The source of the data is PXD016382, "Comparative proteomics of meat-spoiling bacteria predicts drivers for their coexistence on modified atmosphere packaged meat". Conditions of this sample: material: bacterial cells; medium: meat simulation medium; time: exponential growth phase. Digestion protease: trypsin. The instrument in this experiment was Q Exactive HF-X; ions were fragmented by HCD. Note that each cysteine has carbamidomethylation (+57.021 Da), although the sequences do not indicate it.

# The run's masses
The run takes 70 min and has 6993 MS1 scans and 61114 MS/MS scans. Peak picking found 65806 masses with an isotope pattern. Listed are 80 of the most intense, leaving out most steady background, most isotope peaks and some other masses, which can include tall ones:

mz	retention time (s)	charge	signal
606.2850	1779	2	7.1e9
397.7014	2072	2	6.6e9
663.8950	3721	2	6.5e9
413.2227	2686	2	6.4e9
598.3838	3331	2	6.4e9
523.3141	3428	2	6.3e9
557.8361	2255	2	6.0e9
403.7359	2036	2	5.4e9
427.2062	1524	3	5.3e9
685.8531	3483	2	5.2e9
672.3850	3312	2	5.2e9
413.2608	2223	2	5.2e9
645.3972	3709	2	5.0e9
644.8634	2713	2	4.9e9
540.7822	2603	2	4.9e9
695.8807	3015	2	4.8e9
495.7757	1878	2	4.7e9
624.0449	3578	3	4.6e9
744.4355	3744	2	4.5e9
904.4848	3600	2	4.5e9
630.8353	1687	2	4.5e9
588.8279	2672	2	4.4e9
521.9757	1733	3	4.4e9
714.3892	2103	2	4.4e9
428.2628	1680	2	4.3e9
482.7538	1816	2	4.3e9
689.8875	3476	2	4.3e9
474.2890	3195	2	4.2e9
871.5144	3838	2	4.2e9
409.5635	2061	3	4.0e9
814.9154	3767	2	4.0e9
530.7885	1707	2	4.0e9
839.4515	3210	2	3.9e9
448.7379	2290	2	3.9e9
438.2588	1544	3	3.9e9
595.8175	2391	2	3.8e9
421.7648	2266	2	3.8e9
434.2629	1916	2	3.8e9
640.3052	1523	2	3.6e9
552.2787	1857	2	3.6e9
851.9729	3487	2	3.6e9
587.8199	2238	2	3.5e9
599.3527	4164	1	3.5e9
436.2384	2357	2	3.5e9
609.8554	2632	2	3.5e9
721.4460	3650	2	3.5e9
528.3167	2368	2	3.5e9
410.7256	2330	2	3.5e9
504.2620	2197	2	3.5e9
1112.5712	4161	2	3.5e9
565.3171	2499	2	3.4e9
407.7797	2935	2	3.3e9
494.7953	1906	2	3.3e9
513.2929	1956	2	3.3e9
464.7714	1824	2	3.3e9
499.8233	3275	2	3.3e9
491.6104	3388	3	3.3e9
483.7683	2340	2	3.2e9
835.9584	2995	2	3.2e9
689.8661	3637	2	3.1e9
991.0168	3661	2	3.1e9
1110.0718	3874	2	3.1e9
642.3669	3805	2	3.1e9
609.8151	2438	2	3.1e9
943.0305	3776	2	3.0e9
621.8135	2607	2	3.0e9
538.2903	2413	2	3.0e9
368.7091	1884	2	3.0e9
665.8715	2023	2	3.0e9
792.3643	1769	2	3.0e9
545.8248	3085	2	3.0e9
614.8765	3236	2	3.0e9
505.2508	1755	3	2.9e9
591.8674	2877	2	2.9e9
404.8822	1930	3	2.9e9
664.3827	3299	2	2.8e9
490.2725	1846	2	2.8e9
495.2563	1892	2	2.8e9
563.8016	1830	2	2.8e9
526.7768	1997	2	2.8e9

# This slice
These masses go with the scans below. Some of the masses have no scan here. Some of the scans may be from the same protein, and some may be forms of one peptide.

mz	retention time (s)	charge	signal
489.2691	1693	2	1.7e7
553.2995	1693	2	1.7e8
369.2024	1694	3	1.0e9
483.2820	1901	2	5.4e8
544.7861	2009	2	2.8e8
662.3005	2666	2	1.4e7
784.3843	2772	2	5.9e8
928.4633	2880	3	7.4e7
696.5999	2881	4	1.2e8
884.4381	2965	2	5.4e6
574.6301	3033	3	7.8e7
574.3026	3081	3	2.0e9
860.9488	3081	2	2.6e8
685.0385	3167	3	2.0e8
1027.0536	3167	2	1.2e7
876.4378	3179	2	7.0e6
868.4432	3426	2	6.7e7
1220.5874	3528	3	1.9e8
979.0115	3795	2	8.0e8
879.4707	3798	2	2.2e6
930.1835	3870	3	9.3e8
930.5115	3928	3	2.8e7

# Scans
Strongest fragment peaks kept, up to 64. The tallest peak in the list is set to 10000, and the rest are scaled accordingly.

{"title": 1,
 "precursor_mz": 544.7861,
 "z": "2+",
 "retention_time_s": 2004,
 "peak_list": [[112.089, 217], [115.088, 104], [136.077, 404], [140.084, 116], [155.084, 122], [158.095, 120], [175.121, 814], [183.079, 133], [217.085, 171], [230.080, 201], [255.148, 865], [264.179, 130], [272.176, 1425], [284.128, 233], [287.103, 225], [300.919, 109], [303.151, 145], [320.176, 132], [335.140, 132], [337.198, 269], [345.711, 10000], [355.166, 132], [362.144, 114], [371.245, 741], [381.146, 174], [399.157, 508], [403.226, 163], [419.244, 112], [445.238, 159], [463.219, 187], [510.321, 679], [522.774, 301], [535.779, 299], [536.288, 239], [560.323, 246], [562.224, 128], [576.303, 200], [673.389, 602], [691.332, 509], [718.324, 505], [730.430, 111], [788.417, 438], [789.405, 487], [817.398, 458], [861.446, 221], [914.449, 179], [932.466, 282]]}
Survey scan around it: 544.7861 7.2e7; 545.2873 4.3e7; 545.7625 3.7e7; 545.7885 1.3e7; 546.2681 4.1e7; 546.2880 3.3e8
Best match: (pyro)-QATDYRVPR
Confidence: 99%
Protein: Elongation factor G (fusA, A0A2R7ZU98)
Identified fragments: 112.089 = immonium R-NH3, 136.077 = immonium Y, 155.084 = a2, 158.095 = y1-NH3, 175.121 = y1, 183.079 = b2, 217.085 = internal TD, 255.148 = y2-NH3, 264.179 = y4^2, 272.176 = y2, 284.128 = b3, 320.176 = internal YR, 337.198 = y5-NH3^2, 345.711 = y5^2, 371.245 = y3, 381.146 = b4-H2O, 399.157 = b4, 403.226 = y6^2, 419.244 = internal YRV, 445.238 = y7-NH3^2, 510.321 = y4-NH3, 535.779 = prec-H2O^2, 562.224 = b5, 673.389 = y5-NH3, 718.324 = b6, 788.417 = y6-NH3, 789.405 = a7, 817.398 = b7, 914.449 = b8
Likely co-fragmented peptide: DNGIDLSNDK (2+, m/z 545.76): 230.080 = b2, 287.103 = b3, 463.219 = y4, 576.303 = y5, 691.332 = y6, 861.446 = y8

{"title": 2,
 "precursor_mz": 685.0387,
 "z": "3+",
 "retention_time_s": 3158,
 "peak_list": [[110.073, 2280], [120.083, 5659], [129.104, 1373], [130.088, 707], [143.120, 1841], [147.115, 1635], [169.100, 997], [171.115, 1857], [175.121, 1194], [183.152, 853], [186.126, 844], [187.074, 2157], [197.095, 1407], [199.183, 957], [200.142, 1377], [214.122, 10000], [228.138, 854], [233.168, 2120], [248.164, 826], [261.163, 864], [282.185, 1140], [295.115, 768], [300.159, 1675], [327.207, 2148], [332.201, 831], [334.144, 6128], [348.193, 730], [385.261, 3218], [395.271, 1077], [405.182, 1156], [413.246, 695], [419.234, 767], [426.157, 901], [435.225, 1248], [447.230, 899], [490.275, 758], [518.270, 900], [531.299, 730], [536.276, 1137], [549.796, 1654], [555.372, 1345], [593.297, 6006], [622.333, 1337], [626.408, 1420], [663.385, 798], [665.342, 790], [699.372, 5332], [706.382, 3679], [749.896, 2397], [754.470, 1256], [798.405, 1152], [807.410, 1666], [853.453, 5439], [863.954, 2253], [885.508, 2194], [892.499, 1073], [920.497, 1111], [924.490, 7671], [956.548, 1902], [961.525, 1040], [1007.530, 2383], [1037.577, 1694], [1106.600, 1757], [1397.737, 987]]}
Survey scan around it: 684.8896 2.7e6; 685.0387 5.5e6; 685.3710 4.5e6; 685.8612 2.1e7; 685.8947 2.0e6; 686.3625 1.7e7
Best match: VNIIDTPGHVDFTIEVQR
Confidence: 99%
Protein: Elongation factor G (fusA, A0A2R7ZU98)
Identified fragments: 110.073 = immonium H, 120.083 = immonium F, 175.121 = y1, 186.126 = a2, 197.095 = b2-NH3, 214.122 = b2, 327.207 = b3, 531.299 = y4, 622.333 = y10^2, 699.372 = y12^2, 749.896 = y13^2, 798.405 = y14-H2O^2, 807.410 = y14^2, 863.954 = y15^2, 892.499 = y7, 920.497 = y16^2, 1007.530 = y8, 1106.600 = y9, 1397.737 = y12
Likely co-fragmented peptide: GEFIAFIGTSGSGK (2+, m/z 685.86): 147.115 = y1, 187.074 = b2, 334.144 = b3, 348.193 = y4, 435.225 = y5, 447.230 = b4, 518.270 = b5, 536.276 = y6, 593.297 = y7, 665.342 = b6, 706.382 = y8, 853.453 = y9, 924.490 = y10, 1037.577 = y11

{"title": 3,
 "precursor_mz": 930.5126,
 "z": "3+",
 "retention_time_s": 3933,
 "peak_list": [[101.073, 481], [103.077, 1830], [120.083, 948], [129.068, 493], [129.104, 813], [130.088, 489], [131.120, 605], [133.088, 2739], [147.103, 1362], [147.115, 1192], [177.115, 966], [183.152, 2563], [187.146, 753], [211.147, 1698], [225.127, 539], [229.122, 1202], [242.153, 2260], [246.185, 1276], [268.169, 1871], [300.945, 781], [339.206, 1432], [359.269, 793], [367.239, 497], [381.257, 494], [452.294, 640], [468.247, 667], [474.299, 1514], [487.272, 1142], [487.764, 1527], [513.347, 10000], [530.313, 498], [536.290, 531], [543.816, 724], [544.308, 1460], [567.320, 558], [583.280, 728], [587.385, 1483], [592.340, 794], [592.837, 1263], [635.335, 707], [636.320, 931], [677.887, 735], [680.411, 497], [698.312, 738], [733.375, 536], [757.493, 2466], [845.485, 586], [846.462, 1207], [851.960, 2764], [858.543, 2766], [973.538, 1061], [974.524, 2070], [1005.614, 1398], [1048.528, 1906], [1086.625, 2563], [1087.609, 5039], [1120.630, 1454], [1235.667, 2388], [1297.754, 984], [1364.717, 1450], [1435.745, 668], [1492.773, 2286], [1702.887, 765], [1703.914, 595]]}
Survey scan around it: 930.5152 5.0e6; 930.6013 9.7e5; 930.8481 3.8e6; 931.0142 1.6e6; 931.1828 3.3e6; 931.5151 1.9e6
Best match: LQAN(deam)AHPIQLPIGAEDDFTGIIDLVK
Confidence: 90%
Protein: Elongation factor G (fusA, A0A2R7ZU98)
Identified fragments: 101.073 = immonium Q, 120.083 = immonium F, 129.068 = internal GA, 129.104 = y1-H2O, 130.088 = y1-NH3, 147.115 = y1, 183.152 = internal PI-CO, 211.147 = internal PI, 225.127 = b2-NH3, 229.122 = internal ID, 242.153 = b2, 246.185 = y2, 268.169 = internal PIG, 339.206 = internal PIQ, 359.269 = y3, 381.257 = internal LPIG, 452.294 = internal PIQL, 474.299 = y4, 487.764 = b9^2, 544.308 = b10^2, 583.280 = internal PIGAED, 587.385 = y5, 592.837 = b11^2, 636.320 = b6, 677.887 = b13^2, 733.375 = b7, 757.493 = y7, 846.462 = b8, 851.960 = y16^2, 858.543 = y8, 974.524 = b9, 1005.614 = y9, 1087.609 = b10, 1235.667 = y11, 1297.754 = b12, 1364.717 = y12, 1435.745 = y13, 1492.773 = y14

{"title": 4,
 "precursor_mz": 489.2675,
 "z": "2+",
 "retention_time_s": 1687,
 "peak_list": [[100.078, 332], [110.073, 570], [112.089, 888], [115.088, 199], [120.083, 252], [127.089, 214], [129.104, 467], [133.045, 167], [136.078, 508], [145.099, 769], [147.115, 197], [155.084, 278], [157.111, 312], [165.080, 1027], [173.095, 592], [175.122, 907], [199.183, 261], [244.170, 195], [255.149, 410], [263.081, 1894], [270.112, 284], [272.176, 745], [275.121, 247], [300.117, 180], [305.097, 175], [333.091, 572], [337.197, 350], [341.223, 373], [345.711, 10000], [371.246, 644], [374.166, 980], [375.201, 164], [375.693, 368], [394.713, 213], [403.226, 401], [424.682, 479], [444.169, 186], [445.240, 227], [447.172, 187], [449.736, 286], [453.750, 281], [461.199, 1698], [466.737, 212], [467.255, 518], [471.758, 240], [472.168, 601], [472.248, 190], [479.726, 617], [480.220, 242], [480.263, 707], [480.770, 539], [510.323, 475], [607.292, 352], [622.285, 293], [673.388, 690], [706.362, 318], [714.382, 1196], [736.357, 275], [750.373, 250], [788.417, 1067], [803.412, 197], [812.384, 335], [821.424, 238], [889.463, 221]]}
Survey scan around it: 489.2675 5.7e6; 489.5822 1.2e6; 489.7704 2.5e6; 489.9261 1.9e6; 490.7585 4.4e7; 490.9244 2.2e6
Against scan 1, this peptide measures about 111.04 Da lighter. Recurring here: scan 1's y1, y2, y3, y5^2 and y6^2. Moved by the same mass: that scan's b3 to 173.095 (b2 here), b6 to 607.292 (b5 here), b7 to 706.362 (b6 here), b8 to 803.412 (b7 here).
Best match: ATDYRVPR
Confidence: 99%
Protein: Elongation factor G (fusA, A0A2R7ZU98)
Identified fragments: 112.089 = immonium R-NH3, 136.078 = immonium Y, 145.099 = a2, 155.084 = b2-H2O, 157.111 = y1-H2O, 173.095 = b2, 175.122 = y1, 255.149 = y2-NH3, 270.112 = b3-H2O, 272.176 = y2, 337.197 = y5-NH3^2, 345.711 = y5^2, 371.246 = y3, 394.713 = y6-NH3^2, 403.226 = y6^2, 445.240 = y7-NH3^2, 453.750 = y7^2, 480.263 = prec-H2O^2, 510.323 = y4-NH3, 607.292 = b5, 673.388 = y5-NH3, 706.362 = b6, 788.417 = y6-NH3, 803.412 = b7, 889.463 = y7-NH3

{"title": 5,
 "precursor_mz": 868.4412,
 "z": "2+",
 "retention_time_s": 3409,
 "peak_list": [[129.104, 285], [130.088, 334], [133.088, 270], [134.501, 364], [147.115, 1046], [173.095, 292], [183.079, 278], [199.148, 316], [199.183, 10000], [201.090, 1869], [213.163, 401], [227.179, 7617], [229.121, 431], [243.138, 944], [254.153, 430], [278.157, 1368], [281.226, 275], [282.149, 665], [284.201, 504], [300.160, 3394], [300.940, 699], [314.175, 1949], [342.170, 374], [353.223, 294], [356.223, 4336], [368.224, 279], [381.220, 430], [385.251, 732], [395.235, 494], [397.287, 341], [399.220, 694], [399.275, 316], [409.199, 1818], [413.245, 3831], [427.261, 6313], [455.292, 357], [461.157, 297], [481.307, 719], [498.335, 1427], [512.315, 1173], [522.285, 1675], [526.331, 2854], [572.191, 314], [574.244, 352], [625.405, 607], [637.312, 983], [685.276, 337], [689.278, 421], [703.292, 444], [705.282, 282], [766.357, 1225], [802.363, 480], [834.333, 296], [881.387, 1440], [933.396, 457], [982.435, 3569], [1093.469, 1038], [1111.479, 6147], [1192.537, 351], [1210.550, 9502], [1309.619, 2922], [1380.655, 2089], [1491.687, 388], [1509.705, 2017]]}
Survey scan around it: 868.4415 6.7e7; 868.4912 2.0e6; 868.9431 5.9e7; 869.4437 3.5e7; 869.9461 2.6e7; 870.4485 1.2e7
Best match: LIEAVVETDEDLMMK
Confidence: 99%
Protein: Elongation factor G (fusA, A0A2R7ZU98)
Identified fragments: 129.104 = y1-H2O, 130.088 = y1-NH3, 147.115 = y1, 173.095 = internal EA-CO, 183.079 = internal EA-H2O, 199.148 = internal VV, 199.183 = a2, 201.090 = internal EA, 227.179 = b2, 229.121 = internal VE, 243.138 = internal IE, 278.157 = y2, 282.149 = internal EAV-H2O, 300.160 = internal EAV, 314.175 = internal IEA, 356.223 = b3, 409.199 = y3, 413.245 = internal IEAV, 427.261 = b4, 461.157 = internal TDED, 498.335 = a5, 522.285 = y4, 526.331 = b5, 625.405 = b6, 637.312 = y5, 766.357 = y6, 881.387 = y7, 982.435 = y8, 1093.469 = y9-H2O, 1111.479 = y9, 1192.537 = y10-H2O, 1210.550 = y10, 1309.619 = y11, 1380.655 = y12, 1491.687 = y13-H2O, 1509.705 = y13

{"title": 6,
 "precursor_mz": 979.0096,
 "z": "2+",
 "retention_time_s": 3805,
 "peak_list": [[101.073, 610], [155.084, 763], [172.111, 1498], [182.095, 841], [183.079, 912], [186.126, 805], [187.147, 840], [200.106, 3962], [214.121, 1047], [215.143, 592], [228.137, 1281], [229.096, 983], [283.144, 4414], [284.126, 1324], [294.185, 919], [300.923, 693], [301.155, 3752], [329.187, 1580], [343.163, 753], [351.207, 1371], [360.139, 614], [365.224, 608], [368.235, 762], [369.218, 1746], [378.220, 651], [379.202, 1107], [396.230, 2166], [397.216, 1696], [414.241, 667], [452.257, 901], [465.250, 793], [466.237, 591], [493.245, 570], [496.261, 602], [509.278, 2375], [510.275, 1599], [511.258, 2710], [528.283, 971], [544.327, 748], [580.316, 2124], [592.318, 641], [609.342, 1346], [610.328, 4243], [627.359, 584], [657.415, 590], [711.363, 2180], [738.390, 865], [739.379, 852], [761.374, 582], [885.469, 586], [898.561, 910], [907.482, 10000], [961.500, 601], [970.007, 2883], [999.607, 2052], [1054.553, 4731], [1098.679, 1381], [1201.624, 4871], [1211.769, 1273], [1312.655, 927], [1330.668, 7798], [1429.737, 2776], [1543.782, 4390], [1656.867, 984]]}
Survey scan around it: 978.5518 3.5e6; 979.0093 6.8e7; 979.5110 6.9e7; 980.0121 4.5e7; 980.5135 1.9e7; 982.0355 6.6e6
Best match: QATINVEFFPVMAGSAFK
Confidence: 99%
Protein: Elongation factor G (fusA, A0A2R7ZU98)
Identified fragments: 101.073 = a1, 172.111 = a2, 182.095 = b2-H2O, 183.079 = b2-NH3, 186.126 = internal NV-CO, 187.147 = internal TI-CO, 200.106 = b2, 214.121 = internal NV, 215.143 = internal TI, 228.137 = internal IN, 283.144 = b3-H2O, 284.126 = b3-NH3, 294.185 = y2, 301.155 = b3, 329.187 = internal TIN, 343.163 = internal NVE, 365.224 = y3, 396.230 = b4-H2O, 397.216 = b4-NH3, 414.241 = b4, 452.257 = y4, 509.278 = y5, 510.275 = b5-H2O, 511.258 = b5-NH3, 528.283 = b5, 580.316 = y6, 609.342 = b6-H2O, 610.328 = b6-NH3, 627.359 = b6, 711.363 = y7, 738.390 = b7-H2O, 739.379 = b7-NH3, 907.482 = y9, 970.007 = prec-H2O^2, 1054.553 = y10, 1201.624 = y11, 1312.655 = y12-H2O, 1330.668 = y12, 1429.737 = y13, 1543.782 = y14, 1656.867 = y15
Likely co-fragmented peptide: NNMANSLLVTGAILGVNVR (2+, m/z 978.55): 229.096 = b2, 360.139 = b3, 544.327 = y5, 657.415 = y6, 898.561 = y9, 999.607 = y10, 1098.679 = y11, 1211.769 = y12

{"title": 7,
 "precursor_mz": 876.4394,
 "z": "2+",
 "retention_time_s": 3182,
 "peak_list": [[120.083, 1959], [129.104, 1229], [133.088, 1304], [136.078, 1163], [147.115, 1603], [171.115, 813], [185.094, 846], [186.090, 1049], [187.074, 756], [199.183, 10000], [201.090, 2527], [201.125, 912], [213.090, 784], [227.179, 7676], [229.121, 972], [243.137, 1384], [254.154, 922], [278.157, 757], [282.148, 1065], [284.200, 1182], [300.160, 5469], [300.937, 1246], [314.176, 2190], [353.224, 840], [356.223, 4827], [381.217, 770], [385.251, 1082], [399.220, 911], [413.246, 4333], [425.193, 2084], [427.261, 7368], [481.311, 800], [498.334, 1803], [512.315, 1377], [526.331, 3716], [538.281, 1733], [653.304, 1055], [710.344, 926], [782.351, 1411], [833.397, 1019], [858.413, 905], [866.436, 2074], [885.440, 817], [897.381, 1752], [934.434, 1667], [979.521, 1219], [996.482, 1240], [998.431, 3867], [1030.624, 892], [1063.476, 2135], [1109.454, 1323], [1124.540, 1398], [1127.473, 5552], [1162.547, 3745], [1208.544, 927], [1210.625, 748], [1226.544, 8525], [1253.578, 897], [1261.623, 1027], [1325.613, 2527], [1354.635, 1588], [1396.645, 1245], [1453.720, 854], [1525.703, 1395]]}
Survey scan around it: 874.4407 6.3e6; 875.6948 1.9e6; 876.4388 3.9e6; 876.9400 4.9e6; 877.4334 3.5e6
Compared with scan 5, this peptide measures about 16.00 Da heavier. Recurring here: scan 5's b2, b3, b4, b5, y1 and y2. Moved by the same mass: scan 5's y3 to 425.193, y4 to 538.281, y5 to 653.304, y6 to 782.351, y7 to 897.381.
Best match: LIEAVVETDEDLM(ox)MK
Confidence: 90%
Other possibilities: LIEAVVETDEDLMM(ox)K [5%]
Protein: Elongation factor G (fusA, A0A2R7ZU98)
Identified fragments (best match): 129.104 = y1-H2O, 147.115 = y1, 171.115 = internal AV, 199.183 = a2, 201.090 = internal EA, 201.125 = internal VE-CO, 227.179 = b2, 229.121 = internal VE, 243.137 = internal IE, 278.157 = y2, 282.148 = internal EAV-H2O, 300.160 = internal EAV, 314.176 = internal IEA, 356.223 = b3, 413.246 = internal IEAV, 425.193 = y3, 427.261 = b4, 498.334 = a5, 526.331 = b5, 538.281 = y4, 653.304 = y5, 782.351 = y6, 897.381 = y7, 934.434 = y8-CH4SO, 998.431 = y8, 1063.476 = y9-CH4SO, 1109.454 = y9-H2O, 1127.473 = y9, 1162.547 = y10-CH4SO, 1208.544 = y10-H2O, 1226.544 = y10, 1261.623 = y11-CH4SO, 1325.613 = y11, 1396.645 = y12, 1525.703 = y13

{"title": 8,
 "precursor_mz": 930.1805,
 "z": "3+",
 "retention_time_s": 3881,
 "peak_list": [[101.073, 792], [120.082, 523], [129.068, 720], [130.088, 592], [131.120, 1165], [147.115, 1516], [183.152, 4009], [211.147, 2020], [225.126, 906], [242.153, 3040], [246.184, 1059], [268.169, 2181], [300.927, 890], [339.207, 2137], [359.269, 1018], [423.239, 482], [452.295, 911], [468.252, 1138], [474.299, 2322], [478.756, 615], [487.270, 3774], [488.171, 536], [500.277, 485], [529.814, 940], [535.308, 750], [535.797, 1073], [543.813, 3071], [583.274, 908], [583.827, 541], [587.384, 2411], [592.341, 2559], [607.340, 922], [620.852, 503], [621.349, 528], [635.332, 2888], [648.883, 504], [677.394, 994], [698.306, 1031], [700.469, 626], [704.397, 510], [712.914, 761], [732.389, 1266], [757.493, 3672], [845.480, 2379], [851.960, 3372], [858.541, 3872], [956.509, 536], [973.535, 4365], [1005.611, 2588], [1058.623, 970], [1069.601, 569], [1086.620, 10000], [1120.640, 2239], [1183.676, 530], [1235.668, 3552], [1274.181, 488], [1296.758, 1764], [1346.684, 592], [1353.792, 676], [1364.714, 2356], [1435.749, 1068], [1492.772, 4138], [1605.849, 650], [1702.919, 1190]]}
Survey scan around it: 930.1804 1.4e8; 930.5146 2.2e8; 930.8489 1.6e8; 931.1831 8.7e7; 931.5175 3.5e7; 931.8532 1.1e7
Compared with scan 3, the neutral mass is about 1.00 Da lighter. Recurring here: scan 3's y7, y8, y9, y11, y12, y13, y14 and y16^2. Moved by the same mass, divided by the ion's charge: scan 3's b6 to 635.332, b7 to 732.389, b8 to 845.480, b9 to 973.535, b9^2 to 487.270.
Best match: LQANAHPIQLPIGAEDDFTGIIDLVK
Confidence: 99%
Protein: Elongation factor G (fusA, A0A2R7ZU98)
Identified fragments: 101.073 = immonium Q, 120.082 = immonium F, 129.068 = internal GA, 130.088 = y1-NH3, 147.115 = y1, 183.152 = internal PI-CO, 211.147 = internal PI, 225.126 = b2-NH3, 242.153 = b2, 246.184 = y2, 268.169 = internal PIG, 339.207 = internal PIQ, 359.269 = y3, 423.239 = b8^2, 452.295 = internal PIQL, 468.252 = internal PIGAE, 474.299 = y4, 478.756 = b9-NH3^2, 487.270 = b9^2, 543.813 = b10^2, 583.827 = b11-NH3^2, 587.384 = y5, 592.341 = b11^2, 607.340 = a6, 635.332 = b6, 648.883 = b12^2, 677.394 = b13^2, 700.469 = y6, 704.397 = b14-NH3^2, 712.914 = b14^2, 732.389 = b7, 757.493 = y7, 845.480 = b8, 851.960 = y16^2, 858.541 = y8, 956.509 = b9-NH3, 973.535 = b9, 1005.611 = y9, 1058.623 = a10, 1069.601 = b10-NH3, 1086.620 = b10, 1120.640 = y10, 1183.676 = b11, 1235.668 = y11, 1296.758 = b12, 1353.792 = b13, 1364.714 = y12, 1435.749 = y13, 1492.772 = y14, 1605.849 = y15, 1702.919 = y16

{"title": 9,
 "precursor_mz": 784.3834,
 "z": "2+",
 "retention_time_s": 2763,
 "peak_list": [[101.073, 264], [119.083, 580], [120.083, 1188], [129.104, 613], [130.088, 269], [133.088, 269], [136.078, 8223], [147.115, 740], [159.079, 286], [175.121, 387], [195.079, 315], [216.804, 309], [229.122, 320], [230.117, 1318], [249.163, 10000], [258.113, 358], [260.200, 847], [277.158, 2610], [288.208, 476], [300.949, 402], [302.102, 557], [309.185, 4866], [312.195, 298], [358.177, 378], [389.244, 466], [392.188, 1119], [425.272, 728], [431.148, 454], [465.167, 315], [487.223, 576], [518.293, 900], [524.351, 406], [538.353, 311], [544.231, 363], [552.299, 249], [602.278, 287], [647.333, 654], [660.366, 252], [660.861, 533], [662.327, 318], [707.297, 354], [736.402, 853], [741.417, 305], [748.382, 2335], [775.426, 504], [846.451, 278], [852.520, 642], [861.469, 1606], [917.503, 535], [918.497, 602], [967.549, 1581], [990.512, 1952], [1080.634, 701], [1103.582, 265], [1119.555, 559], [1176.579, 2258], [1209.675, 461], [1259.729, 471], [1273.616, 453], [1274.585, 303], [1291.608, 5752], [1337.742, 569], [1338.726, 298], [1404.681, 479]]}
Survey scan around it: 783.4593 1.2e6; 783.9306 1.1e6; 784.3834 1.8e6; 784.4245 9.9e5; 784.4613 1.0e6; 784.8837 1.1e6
Best match: YLDGEEITEEELK
Confidence: 99%
Protein: Elongation factor G (fusA, A0A2R7ZU98)
Identified fragments: 129.104 = y1-H2O, 130.088 = y1-NH3, 136.078 = immonium Y, 147.115 = y1, 229.122 = internal LD, 249.163 = a2, 260.200 = y2, 277.158 = b2, 302.102 = internal DGE, 389.244 = y3, 392.188 = b3, 431.148 = internal DGEE, 518.293 = y4, 647.333 = y5, 707.297 = b6, 748.382 = y6, 861.469 = y7, 990.512 = y8, 1119.555 = y9, 1176.579 = y10, 1274.585 = y11-NH3, 1291.608 = y11, 1404.681 = y12

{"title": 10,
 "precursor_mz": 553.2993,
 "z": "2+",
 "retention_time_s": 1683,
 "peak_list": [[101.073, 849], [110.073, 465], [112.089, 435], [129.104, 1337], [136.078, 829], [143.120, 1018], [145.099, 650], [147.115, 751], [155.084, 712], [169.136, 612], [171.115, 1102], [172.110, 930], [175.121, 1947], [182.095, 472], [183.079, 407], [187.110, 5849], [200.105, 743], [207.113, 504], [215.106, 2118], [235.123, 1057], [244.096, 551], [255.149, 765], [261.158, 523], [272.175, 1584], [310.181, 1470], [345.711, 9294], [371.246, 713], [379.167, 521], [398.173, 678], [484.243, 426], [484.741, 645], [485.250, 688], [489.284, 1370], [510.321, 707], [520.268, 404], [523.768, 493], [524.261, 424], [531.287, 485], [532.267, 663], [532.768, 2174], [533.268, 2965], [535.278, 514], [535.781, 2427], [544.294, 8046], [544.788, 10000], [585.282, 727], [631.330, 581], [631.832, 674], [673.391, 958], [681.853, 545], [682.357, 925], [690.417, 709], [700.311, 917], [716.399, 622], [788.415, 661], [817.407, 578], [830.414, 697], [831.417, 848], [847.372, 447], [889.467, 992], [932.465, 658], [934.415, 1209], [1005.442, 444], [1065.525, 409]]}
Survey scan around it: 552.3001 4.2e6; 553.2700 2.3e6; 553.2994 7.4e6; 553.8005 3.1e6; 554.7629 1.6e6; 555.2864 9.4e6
Compared with scan 1, the neutral mass is about 17.03 Da heavier. The peaks in common include scan 1's y1, y2, y3 and y5^2. Moved by the same mass: that scan's b2 to 200.105.
Best match: QATDYRVPR
Confidence: 99%
Protein: Elongation factor G (fusA, A0A2R7ZU98)
Identified fragments: 101.073 = a1, 112.089 = immonium R-NH3, 136.078 = immonium Y, 172.110 = a2, 175.121 = y1, 182.095 = b2-H2O, 183.079 = b2-NH3, 200.105 = b2, 255.149 = y2-NH3, 272.175 = y2, 345.711 = y5^2, 371.246 = y3, 398.173 = b4-H2O, 510.321 = y4-NH3, 544.294 = prec-H2O^2, 544.788 = prec-NH3^2, 673.391 = y5-NH3, 690.417 = y5, 788.415 = y6-NH3, 889.467 = y7-NH3

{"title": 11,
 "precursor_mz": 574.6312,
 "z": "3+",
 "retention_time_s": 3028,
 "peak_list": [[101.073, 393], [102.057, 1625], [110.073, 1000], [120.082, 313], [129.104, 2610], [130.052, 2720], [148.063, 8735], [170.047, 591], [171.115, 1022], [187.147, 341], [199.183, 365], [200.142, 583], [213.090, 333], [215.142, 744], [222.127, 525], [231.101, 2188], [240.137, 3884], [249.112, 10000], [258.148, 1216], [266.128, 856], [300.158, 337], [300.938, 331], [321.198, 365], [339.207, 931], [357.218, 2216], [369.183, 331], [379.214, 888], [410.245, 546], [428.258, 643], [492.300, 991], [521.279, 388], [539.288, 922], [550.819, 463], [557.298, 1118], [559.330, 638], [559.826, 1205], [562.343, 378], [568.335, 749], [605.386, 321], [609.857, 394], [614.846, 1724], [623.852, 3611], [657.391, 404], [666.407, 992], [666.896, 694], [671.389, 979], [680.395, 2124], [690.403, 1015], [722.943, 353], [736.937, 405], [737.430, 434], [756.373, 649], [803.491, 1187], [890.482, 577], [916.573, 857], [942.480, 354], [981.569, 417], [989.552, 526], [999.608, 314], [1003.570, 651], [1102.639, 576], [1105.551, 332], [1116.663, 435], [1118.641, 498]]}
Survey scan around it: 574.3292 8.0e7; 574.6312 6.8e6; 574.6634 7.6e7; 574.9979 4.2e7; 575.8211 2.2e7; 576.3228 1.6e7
Best match: not identified

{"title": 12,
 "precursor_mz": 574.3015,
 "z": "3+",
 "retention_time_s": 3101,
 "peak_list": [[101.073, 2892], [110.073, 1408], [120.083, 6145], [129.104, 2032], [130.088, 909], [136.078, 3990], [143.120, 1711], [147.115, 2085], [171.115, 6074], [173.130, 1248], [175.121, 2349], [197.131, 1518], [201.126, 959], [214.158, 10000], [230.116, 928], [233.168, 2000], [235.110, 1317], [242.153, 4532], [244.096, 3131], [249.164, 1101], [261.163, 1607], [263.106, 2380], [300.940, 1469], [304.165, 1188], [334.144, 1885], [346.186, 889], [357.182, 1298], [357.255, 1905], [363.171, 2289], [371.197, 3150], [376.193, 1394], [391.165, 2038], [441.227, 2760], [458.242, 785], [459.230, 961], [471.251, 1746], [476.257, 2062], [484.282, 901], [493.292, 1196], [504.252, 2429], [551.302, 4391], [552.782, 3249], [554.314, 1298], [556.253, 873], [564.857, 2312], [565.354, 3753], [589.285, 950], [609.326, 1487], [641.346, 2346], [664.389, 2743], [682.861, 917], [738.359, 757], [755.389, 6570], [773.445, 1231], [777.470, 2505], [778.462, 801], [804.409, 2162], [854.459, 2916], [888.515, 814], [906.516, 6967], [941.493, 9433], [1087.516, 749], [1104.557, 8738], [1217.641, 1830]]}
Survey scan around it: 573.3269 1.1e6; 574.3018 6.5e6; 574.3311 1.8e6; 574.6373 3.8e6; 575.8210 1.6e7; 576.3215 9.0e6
Best match: IGADFLYSVNSLHER
Confidence: 99%
Protein: Elongation factor G (fusA, A0A2R7ZU98)
Identified fragments: 110.073 = immonium H, 120.083 = immonium F, 136.078 = immonium Y, 143.120 = a2, 171.115 = b2, 173.130 = internal SL-CO, 175.121 = y1, 201.126 = internal SL, 214.158 = a3, 233.168 = internal FL-CO, 235.110 = internal DF-CO, 242.153 = b3, 244.096 = internal GAD, 261.163 = internal FL, 263.106 = internal DF, 304.165 = y2, 334.144 = internal ADF, 357.182 = b4, 376.193 = internal DFL, 391.165 = internal GADF, 441.227 = y3, 471.251 = y8^2, 476.257 = a5, 504.252 = b5, 552.782 = y9^2, 554.314 = y4, 609.326 = y10^2, 641.346 = y5, 682.861 = y11^2, 738.359 = y6-NH3, 755.389 = y6, 804.409 = y14^2, 854.459 = y7, 941.493 = y8, 1104.557 = y9, 1217.641 = y10

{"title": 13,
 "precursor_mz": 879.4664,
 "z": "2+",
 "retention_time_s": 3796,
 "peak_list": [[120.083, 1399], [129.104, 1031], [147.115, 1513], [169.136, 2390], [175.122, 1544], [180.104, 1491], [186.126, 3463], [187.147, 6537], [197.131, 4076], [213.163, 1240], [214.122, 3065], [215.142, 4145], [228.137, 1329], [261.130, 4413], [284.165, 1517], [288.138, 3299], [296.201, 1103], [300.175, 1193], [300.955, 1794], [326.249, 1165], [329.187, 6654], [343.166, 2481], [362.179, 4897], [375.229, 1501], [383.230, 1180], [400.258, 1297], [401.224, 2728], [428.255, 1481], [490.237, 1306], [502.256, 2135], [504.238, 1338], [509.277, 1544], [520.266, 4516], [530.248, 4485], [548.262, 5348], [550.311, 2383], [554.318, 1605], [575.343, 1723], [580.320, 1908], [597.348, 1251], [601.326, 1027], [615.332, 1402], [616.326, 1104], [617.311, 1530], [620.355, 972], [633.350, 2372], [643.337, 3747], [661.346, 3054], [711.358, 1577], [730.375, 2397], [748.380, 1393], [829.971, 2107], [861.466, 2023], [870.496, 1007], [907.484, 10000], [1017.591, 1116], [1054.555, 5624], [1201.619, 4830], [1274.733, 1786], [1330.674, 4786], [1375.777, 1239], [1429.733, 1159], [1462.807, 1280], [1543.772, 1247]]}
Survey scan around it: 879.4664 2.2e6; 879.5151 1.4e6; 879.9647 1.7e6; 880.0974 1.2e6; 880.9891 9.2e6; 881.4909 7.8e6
Compared with scan 6, the neutral mass is about 199.09 Da lighter. Recurring here: that scan's y6, y7, y9, y10, y11, y12, y13 and y14.
Best match: TINVEFFPVMAGSAFK
Confidence: 99%
Protein: Elongation factor G (fusA, A0A2R7ZU98)
Identified fragments: 120.083 = immonium F, 129.104 = y1-H2O, 147.115 = y1, 187.147 = a2, 197.131 = b2-H2O, 215.142 = b2, 329.187 = b3, 343.166 = internal NVE, 400.258 = a4, 428.255 = b4, 490.237 = internal NVEF, 509.277 = y5, 580.320 = y6, 711.358 = y7, 907.484 = y9, 1054.555 = y10, 1201.619 = y11, 1330.674 = y12, 1429.733 = y13, 1543.772 = y14

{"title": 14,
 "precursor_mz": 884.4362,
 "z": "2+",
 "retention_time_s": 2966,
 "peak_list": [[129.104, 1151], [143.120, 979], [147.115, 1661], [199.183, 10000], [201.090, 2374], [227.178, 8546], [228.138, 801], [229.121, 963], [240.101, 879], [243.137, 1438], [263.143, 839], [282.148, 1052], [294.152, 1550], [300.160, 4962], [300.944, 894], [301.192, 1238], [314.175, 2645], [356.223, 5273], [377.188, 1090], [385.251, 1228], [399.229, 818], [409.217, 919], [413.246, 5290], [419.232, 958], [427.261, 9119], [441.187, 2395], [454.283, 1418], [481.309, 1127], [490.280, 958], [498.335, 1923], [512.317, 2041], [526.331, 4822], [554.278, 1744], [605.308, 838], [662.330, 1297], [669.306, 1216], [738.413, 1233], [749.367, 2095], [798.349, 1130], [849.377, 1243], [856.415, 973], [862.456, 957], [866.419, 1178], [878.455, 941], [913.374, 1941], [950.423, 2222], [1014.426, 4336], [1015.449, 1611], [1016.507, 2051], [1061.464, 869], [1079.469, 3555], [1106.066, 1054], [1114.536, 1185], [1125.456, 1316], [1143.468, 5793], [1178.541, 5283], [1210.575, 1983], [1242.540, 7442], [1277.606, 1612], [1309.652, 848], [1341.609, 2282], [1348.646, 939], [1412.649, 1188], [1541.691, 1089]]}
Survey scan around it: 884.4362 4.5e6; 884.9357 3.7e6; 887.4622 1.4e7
Relative to scan 7, this peptide measures about 15.99 Da heavier. Recurring here: that scan's b2, b3, b4, b5 and y1. Moved by the same mass: scan 7's y2 to 294.152, y3 to 441.187, y4 to 554.278, y5 to 669.306, y6 to 798.349.
Best match: LIEAVVETDEDLM(ox)M(ox)K
Confidence: 99%
Protein: Elongation factor G (fusA, A0A2R7ZU98)
Identified fragments: 129.104 = y1-H2O, 147.115 = y1, 199.183 = a2, 201.090 = internal EA, 227.178 = b2, 229.121 = internal VE, 243.137 = internal IE, 282.148 = internal EAV-H2O, 294.152 = y2, 300.160 = internal EAV, 314.175 = internal IEA, 356.223 = b3, 377.188 = y3-CH4SO, 399.229 = internal EAVV, 413.246 = internal IEAV, 427.261 = b4, 441.187 = y3, 498.335 = a5, 526.331 = b5, 554.278 = y4, 605.308 = y5-CH4SO, 669.306 = y5, 798.349 = y6, 849.377 = y7-CH4SO, 913.374 = y7, 950.423 = y8-CH4SO, 1014.426 = y8, 1079.469 = y9-CH4SO, 1125.456 = y9-H2O, 1143.468 = y9, 1178.541 = y10-CH4SO, 1242.540 = y10, 1277.606 = y11-CH4SO, 1341.609 = y11, 1348.646 = y12-CH4SO, 1412.649 = y12, 1541.691 = y13

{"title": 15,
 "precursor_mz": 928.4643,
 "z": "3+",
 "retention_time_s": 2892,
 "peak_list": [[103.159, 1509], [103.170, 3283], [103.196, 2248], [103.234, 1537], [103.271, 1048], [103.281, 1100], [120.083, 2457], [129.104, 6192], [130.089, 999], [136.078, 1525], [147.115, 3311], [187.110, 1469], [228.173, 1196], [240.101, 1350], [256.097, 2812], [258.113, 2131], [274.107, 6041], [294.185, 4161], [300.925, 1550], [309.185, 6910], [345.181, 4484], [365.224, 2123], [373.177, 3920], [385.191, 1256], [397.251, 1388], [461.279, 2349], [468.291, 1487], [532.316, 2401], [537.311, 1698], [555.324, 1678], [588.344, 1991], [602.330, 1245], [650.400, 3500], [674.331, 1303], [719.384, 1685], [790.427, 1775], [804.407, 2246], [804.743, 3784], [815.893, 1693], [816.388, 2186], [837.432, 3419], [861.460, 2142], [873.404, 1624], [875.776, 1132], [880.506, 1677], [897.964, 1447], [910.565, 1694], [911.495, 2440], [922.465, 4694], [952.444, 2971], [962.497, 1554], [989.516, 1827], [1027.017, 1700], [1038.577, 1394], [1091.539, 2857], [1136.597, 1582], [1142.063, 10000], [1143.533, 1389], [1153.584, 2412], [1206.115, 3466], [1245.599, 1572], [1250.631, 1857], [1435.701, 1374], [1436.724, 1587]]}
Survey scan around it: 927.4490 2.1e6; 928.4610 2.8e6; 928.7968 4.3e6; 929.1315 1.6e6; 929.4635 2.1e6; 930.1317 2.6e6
Best match: GTDVKTEEETTRPADDSAPFASLAFK
Confidence: 99%
Protein: Elongation factor G (fusA, A0A2R7ZU98)
Identified fragments: 120.083 = immonium F, 129.104 = y1-H2O, 130.089 = y1-NH3, 147.115 = y1, 228.173 = internal VK, 256.097 = b3-H2O, 274.107 = b3, 294.185 = y2, 345.181 = a4, 365.224 = y3, 373.177 = b4, 461.279 = y4-NH3, 602.330 = b6, 674.331 = b12^2, 815.893 = b15^2, 816.388 = b15^2+i, 837.432 = y23^3, 873.404 = b16^2, 875.776 = y24^3, 880.506 = y8, 897.964 = y17^2, 922.465 = prec-H2O^3, 952.444 = b18^2, 962.497 = y18^2, 1027.017 = y19^2, 1038.577 = y10, 1091.539 = y20^2, 1142.063 = y21^2, 1206.115 = y22^2, 1245.599 = b24^2, 1250.631 = y12-H2O, 1436.724 = y14

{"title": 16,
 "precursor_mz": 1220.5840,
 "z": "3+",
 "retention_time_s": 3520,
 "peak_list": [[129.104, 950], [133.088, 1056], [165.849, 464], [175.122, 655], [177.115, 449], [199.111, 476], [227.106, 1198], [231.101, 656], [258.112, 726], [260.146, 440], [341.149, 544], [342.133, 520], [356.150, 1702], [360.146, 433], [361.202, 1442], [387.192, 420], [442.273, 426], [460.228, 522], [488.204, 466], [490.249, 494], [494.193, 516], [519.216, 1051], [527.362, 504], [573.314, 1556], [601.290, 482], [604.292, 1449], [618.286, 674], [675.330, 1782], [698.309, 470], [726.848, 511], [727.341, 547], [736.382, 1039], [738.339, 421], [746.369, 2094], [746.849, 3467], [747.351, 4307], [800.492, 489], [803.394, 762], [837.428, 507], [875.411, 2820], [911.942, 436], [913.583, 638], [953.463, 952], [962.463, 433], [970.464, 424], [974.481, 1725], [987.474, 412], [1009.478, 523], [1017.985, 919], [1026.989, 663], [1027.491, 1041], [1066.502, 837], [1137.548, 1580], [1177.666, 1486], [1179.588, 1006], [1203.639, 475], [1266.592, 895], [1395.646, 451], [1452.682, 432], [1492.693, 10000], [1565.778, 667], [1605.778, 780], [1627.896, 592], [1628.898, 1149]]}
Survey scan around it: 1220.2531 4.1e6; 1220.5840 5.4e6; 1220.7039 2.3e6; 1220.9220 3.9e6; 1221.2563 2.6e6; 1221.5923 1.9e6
Best match: MKAEIYTNDLGTDIQETEIPEEYVEAANEWR isolated at M+2
Confidence: 98%
Protein: Elongation factor G (fusA, A0A2R7ZU98)
Identified fragments: 175.122 = y1, 199.111 = internal PE-CO, 227.106 = internal PE, 231.101 = internal ET, 258.112 = internal QE, 260.146 = b2, 342.133 = internal ETE-H2O, 356.150 = internal PEE, 360.146 = internal ETE, 361.202 = y2, 387.192 = internal DLGT, 442.273 = internal KAEI, 460.228 = b4, 488.204 = internal QETE, 490.249 = y3, 494.193 = internal YTND, 519.216 = internal PEEY, 573.314 = b5, 604.292 = y4, 618.286 = internal PEEYV, 675.330 = y5, 726.848 = b13^2, 736.382 = b6, 738.339 = y12-NH3^2, 746.369 = y6, 746.849 = y12^2, 747.351 = y12^2+i, 803.394 = y13^2, 837.428 = b7, 875.411 = y7, 911.942 = b16^2, 953.463 = b17-H2O^2, 962.463 = b17^2, 974.481 = y8, 1017.985 = b18-H2O^2, 1026.989 = b18^2, 1027.491 = b18^2+i, 1066.502 = b9, 1137.548 = y9, 1179.588 = b10, 1266.592 = y10, 1395.646 = y11, 1452.682 = b13, 1492.693 = y12, 1565.778 = b14, 1605.778 = y13

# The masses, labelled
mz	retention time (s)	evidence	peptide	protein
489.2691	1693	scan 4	ATDYRVPR	fusA
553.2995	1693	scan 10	QATDYRVPR	fusA
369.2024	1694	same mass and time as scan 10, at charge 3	QATDYRVPR	fusA
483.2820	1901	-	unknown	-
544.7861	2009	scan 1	(pyro)-QATDYRVPR	fusA
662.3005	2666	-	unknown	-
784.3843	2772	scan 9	YLDGEEITEEELK	fusA
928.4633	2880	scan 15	GTDVKTEEETTRPADDSAPFASLAFK	fusA
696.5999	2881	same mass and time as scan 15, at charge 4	GTDVKTEEETTRPADDSAPFASLAFK	fusA
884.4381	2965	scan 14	LIEAVVETDEDLM(ox)M(ox)K	fusA
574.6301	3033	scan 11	unknown	-
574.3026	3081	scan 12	IGADFLYSVNSLHER	fusA
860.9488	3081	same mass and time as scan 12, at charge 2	IGADFLYSVNSLHER	fusA
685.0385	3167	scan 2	VNIIDTPGHVDFTIEVQR	fusA
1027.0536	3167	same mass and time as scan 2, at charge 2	VNIIDTPGHVDFTIEVQR	fusA
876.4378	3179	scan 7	LIEAVVETDEDLM(ox)MK (site uncertain)	fusA
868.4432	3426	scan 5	LIEAVVETDEDLMMK	fusA
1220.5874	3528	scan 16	MKAEIYTNDLGTDIQETEIPEEYVEAANEWR isolated at M+2	fusA
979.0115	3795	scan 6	QATINVEFFPVMAGSAFK	fusA
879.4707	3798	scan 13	TINVEFFPVMAGSAFK	fusA
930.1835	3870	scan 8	LQANAHPIQLPIGAEDDFTGIIDLVK	fusA
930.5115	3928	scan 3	LQAN(deam)AHPIQLPIGAEDDFTGIIDLVK	fusA

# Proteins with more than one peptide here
- Scans 1, 2, 3, 4, 5, 6, 7, 8, 9, 10, 12, 13, 14, 15 and 16: 11 peptides of Elongation factor G (fusA, A0A2R7ZU98). These scans cover residues 78-95, 123-131, 141-212, 215-242, 247-264 and 290-315 of its 693 residues.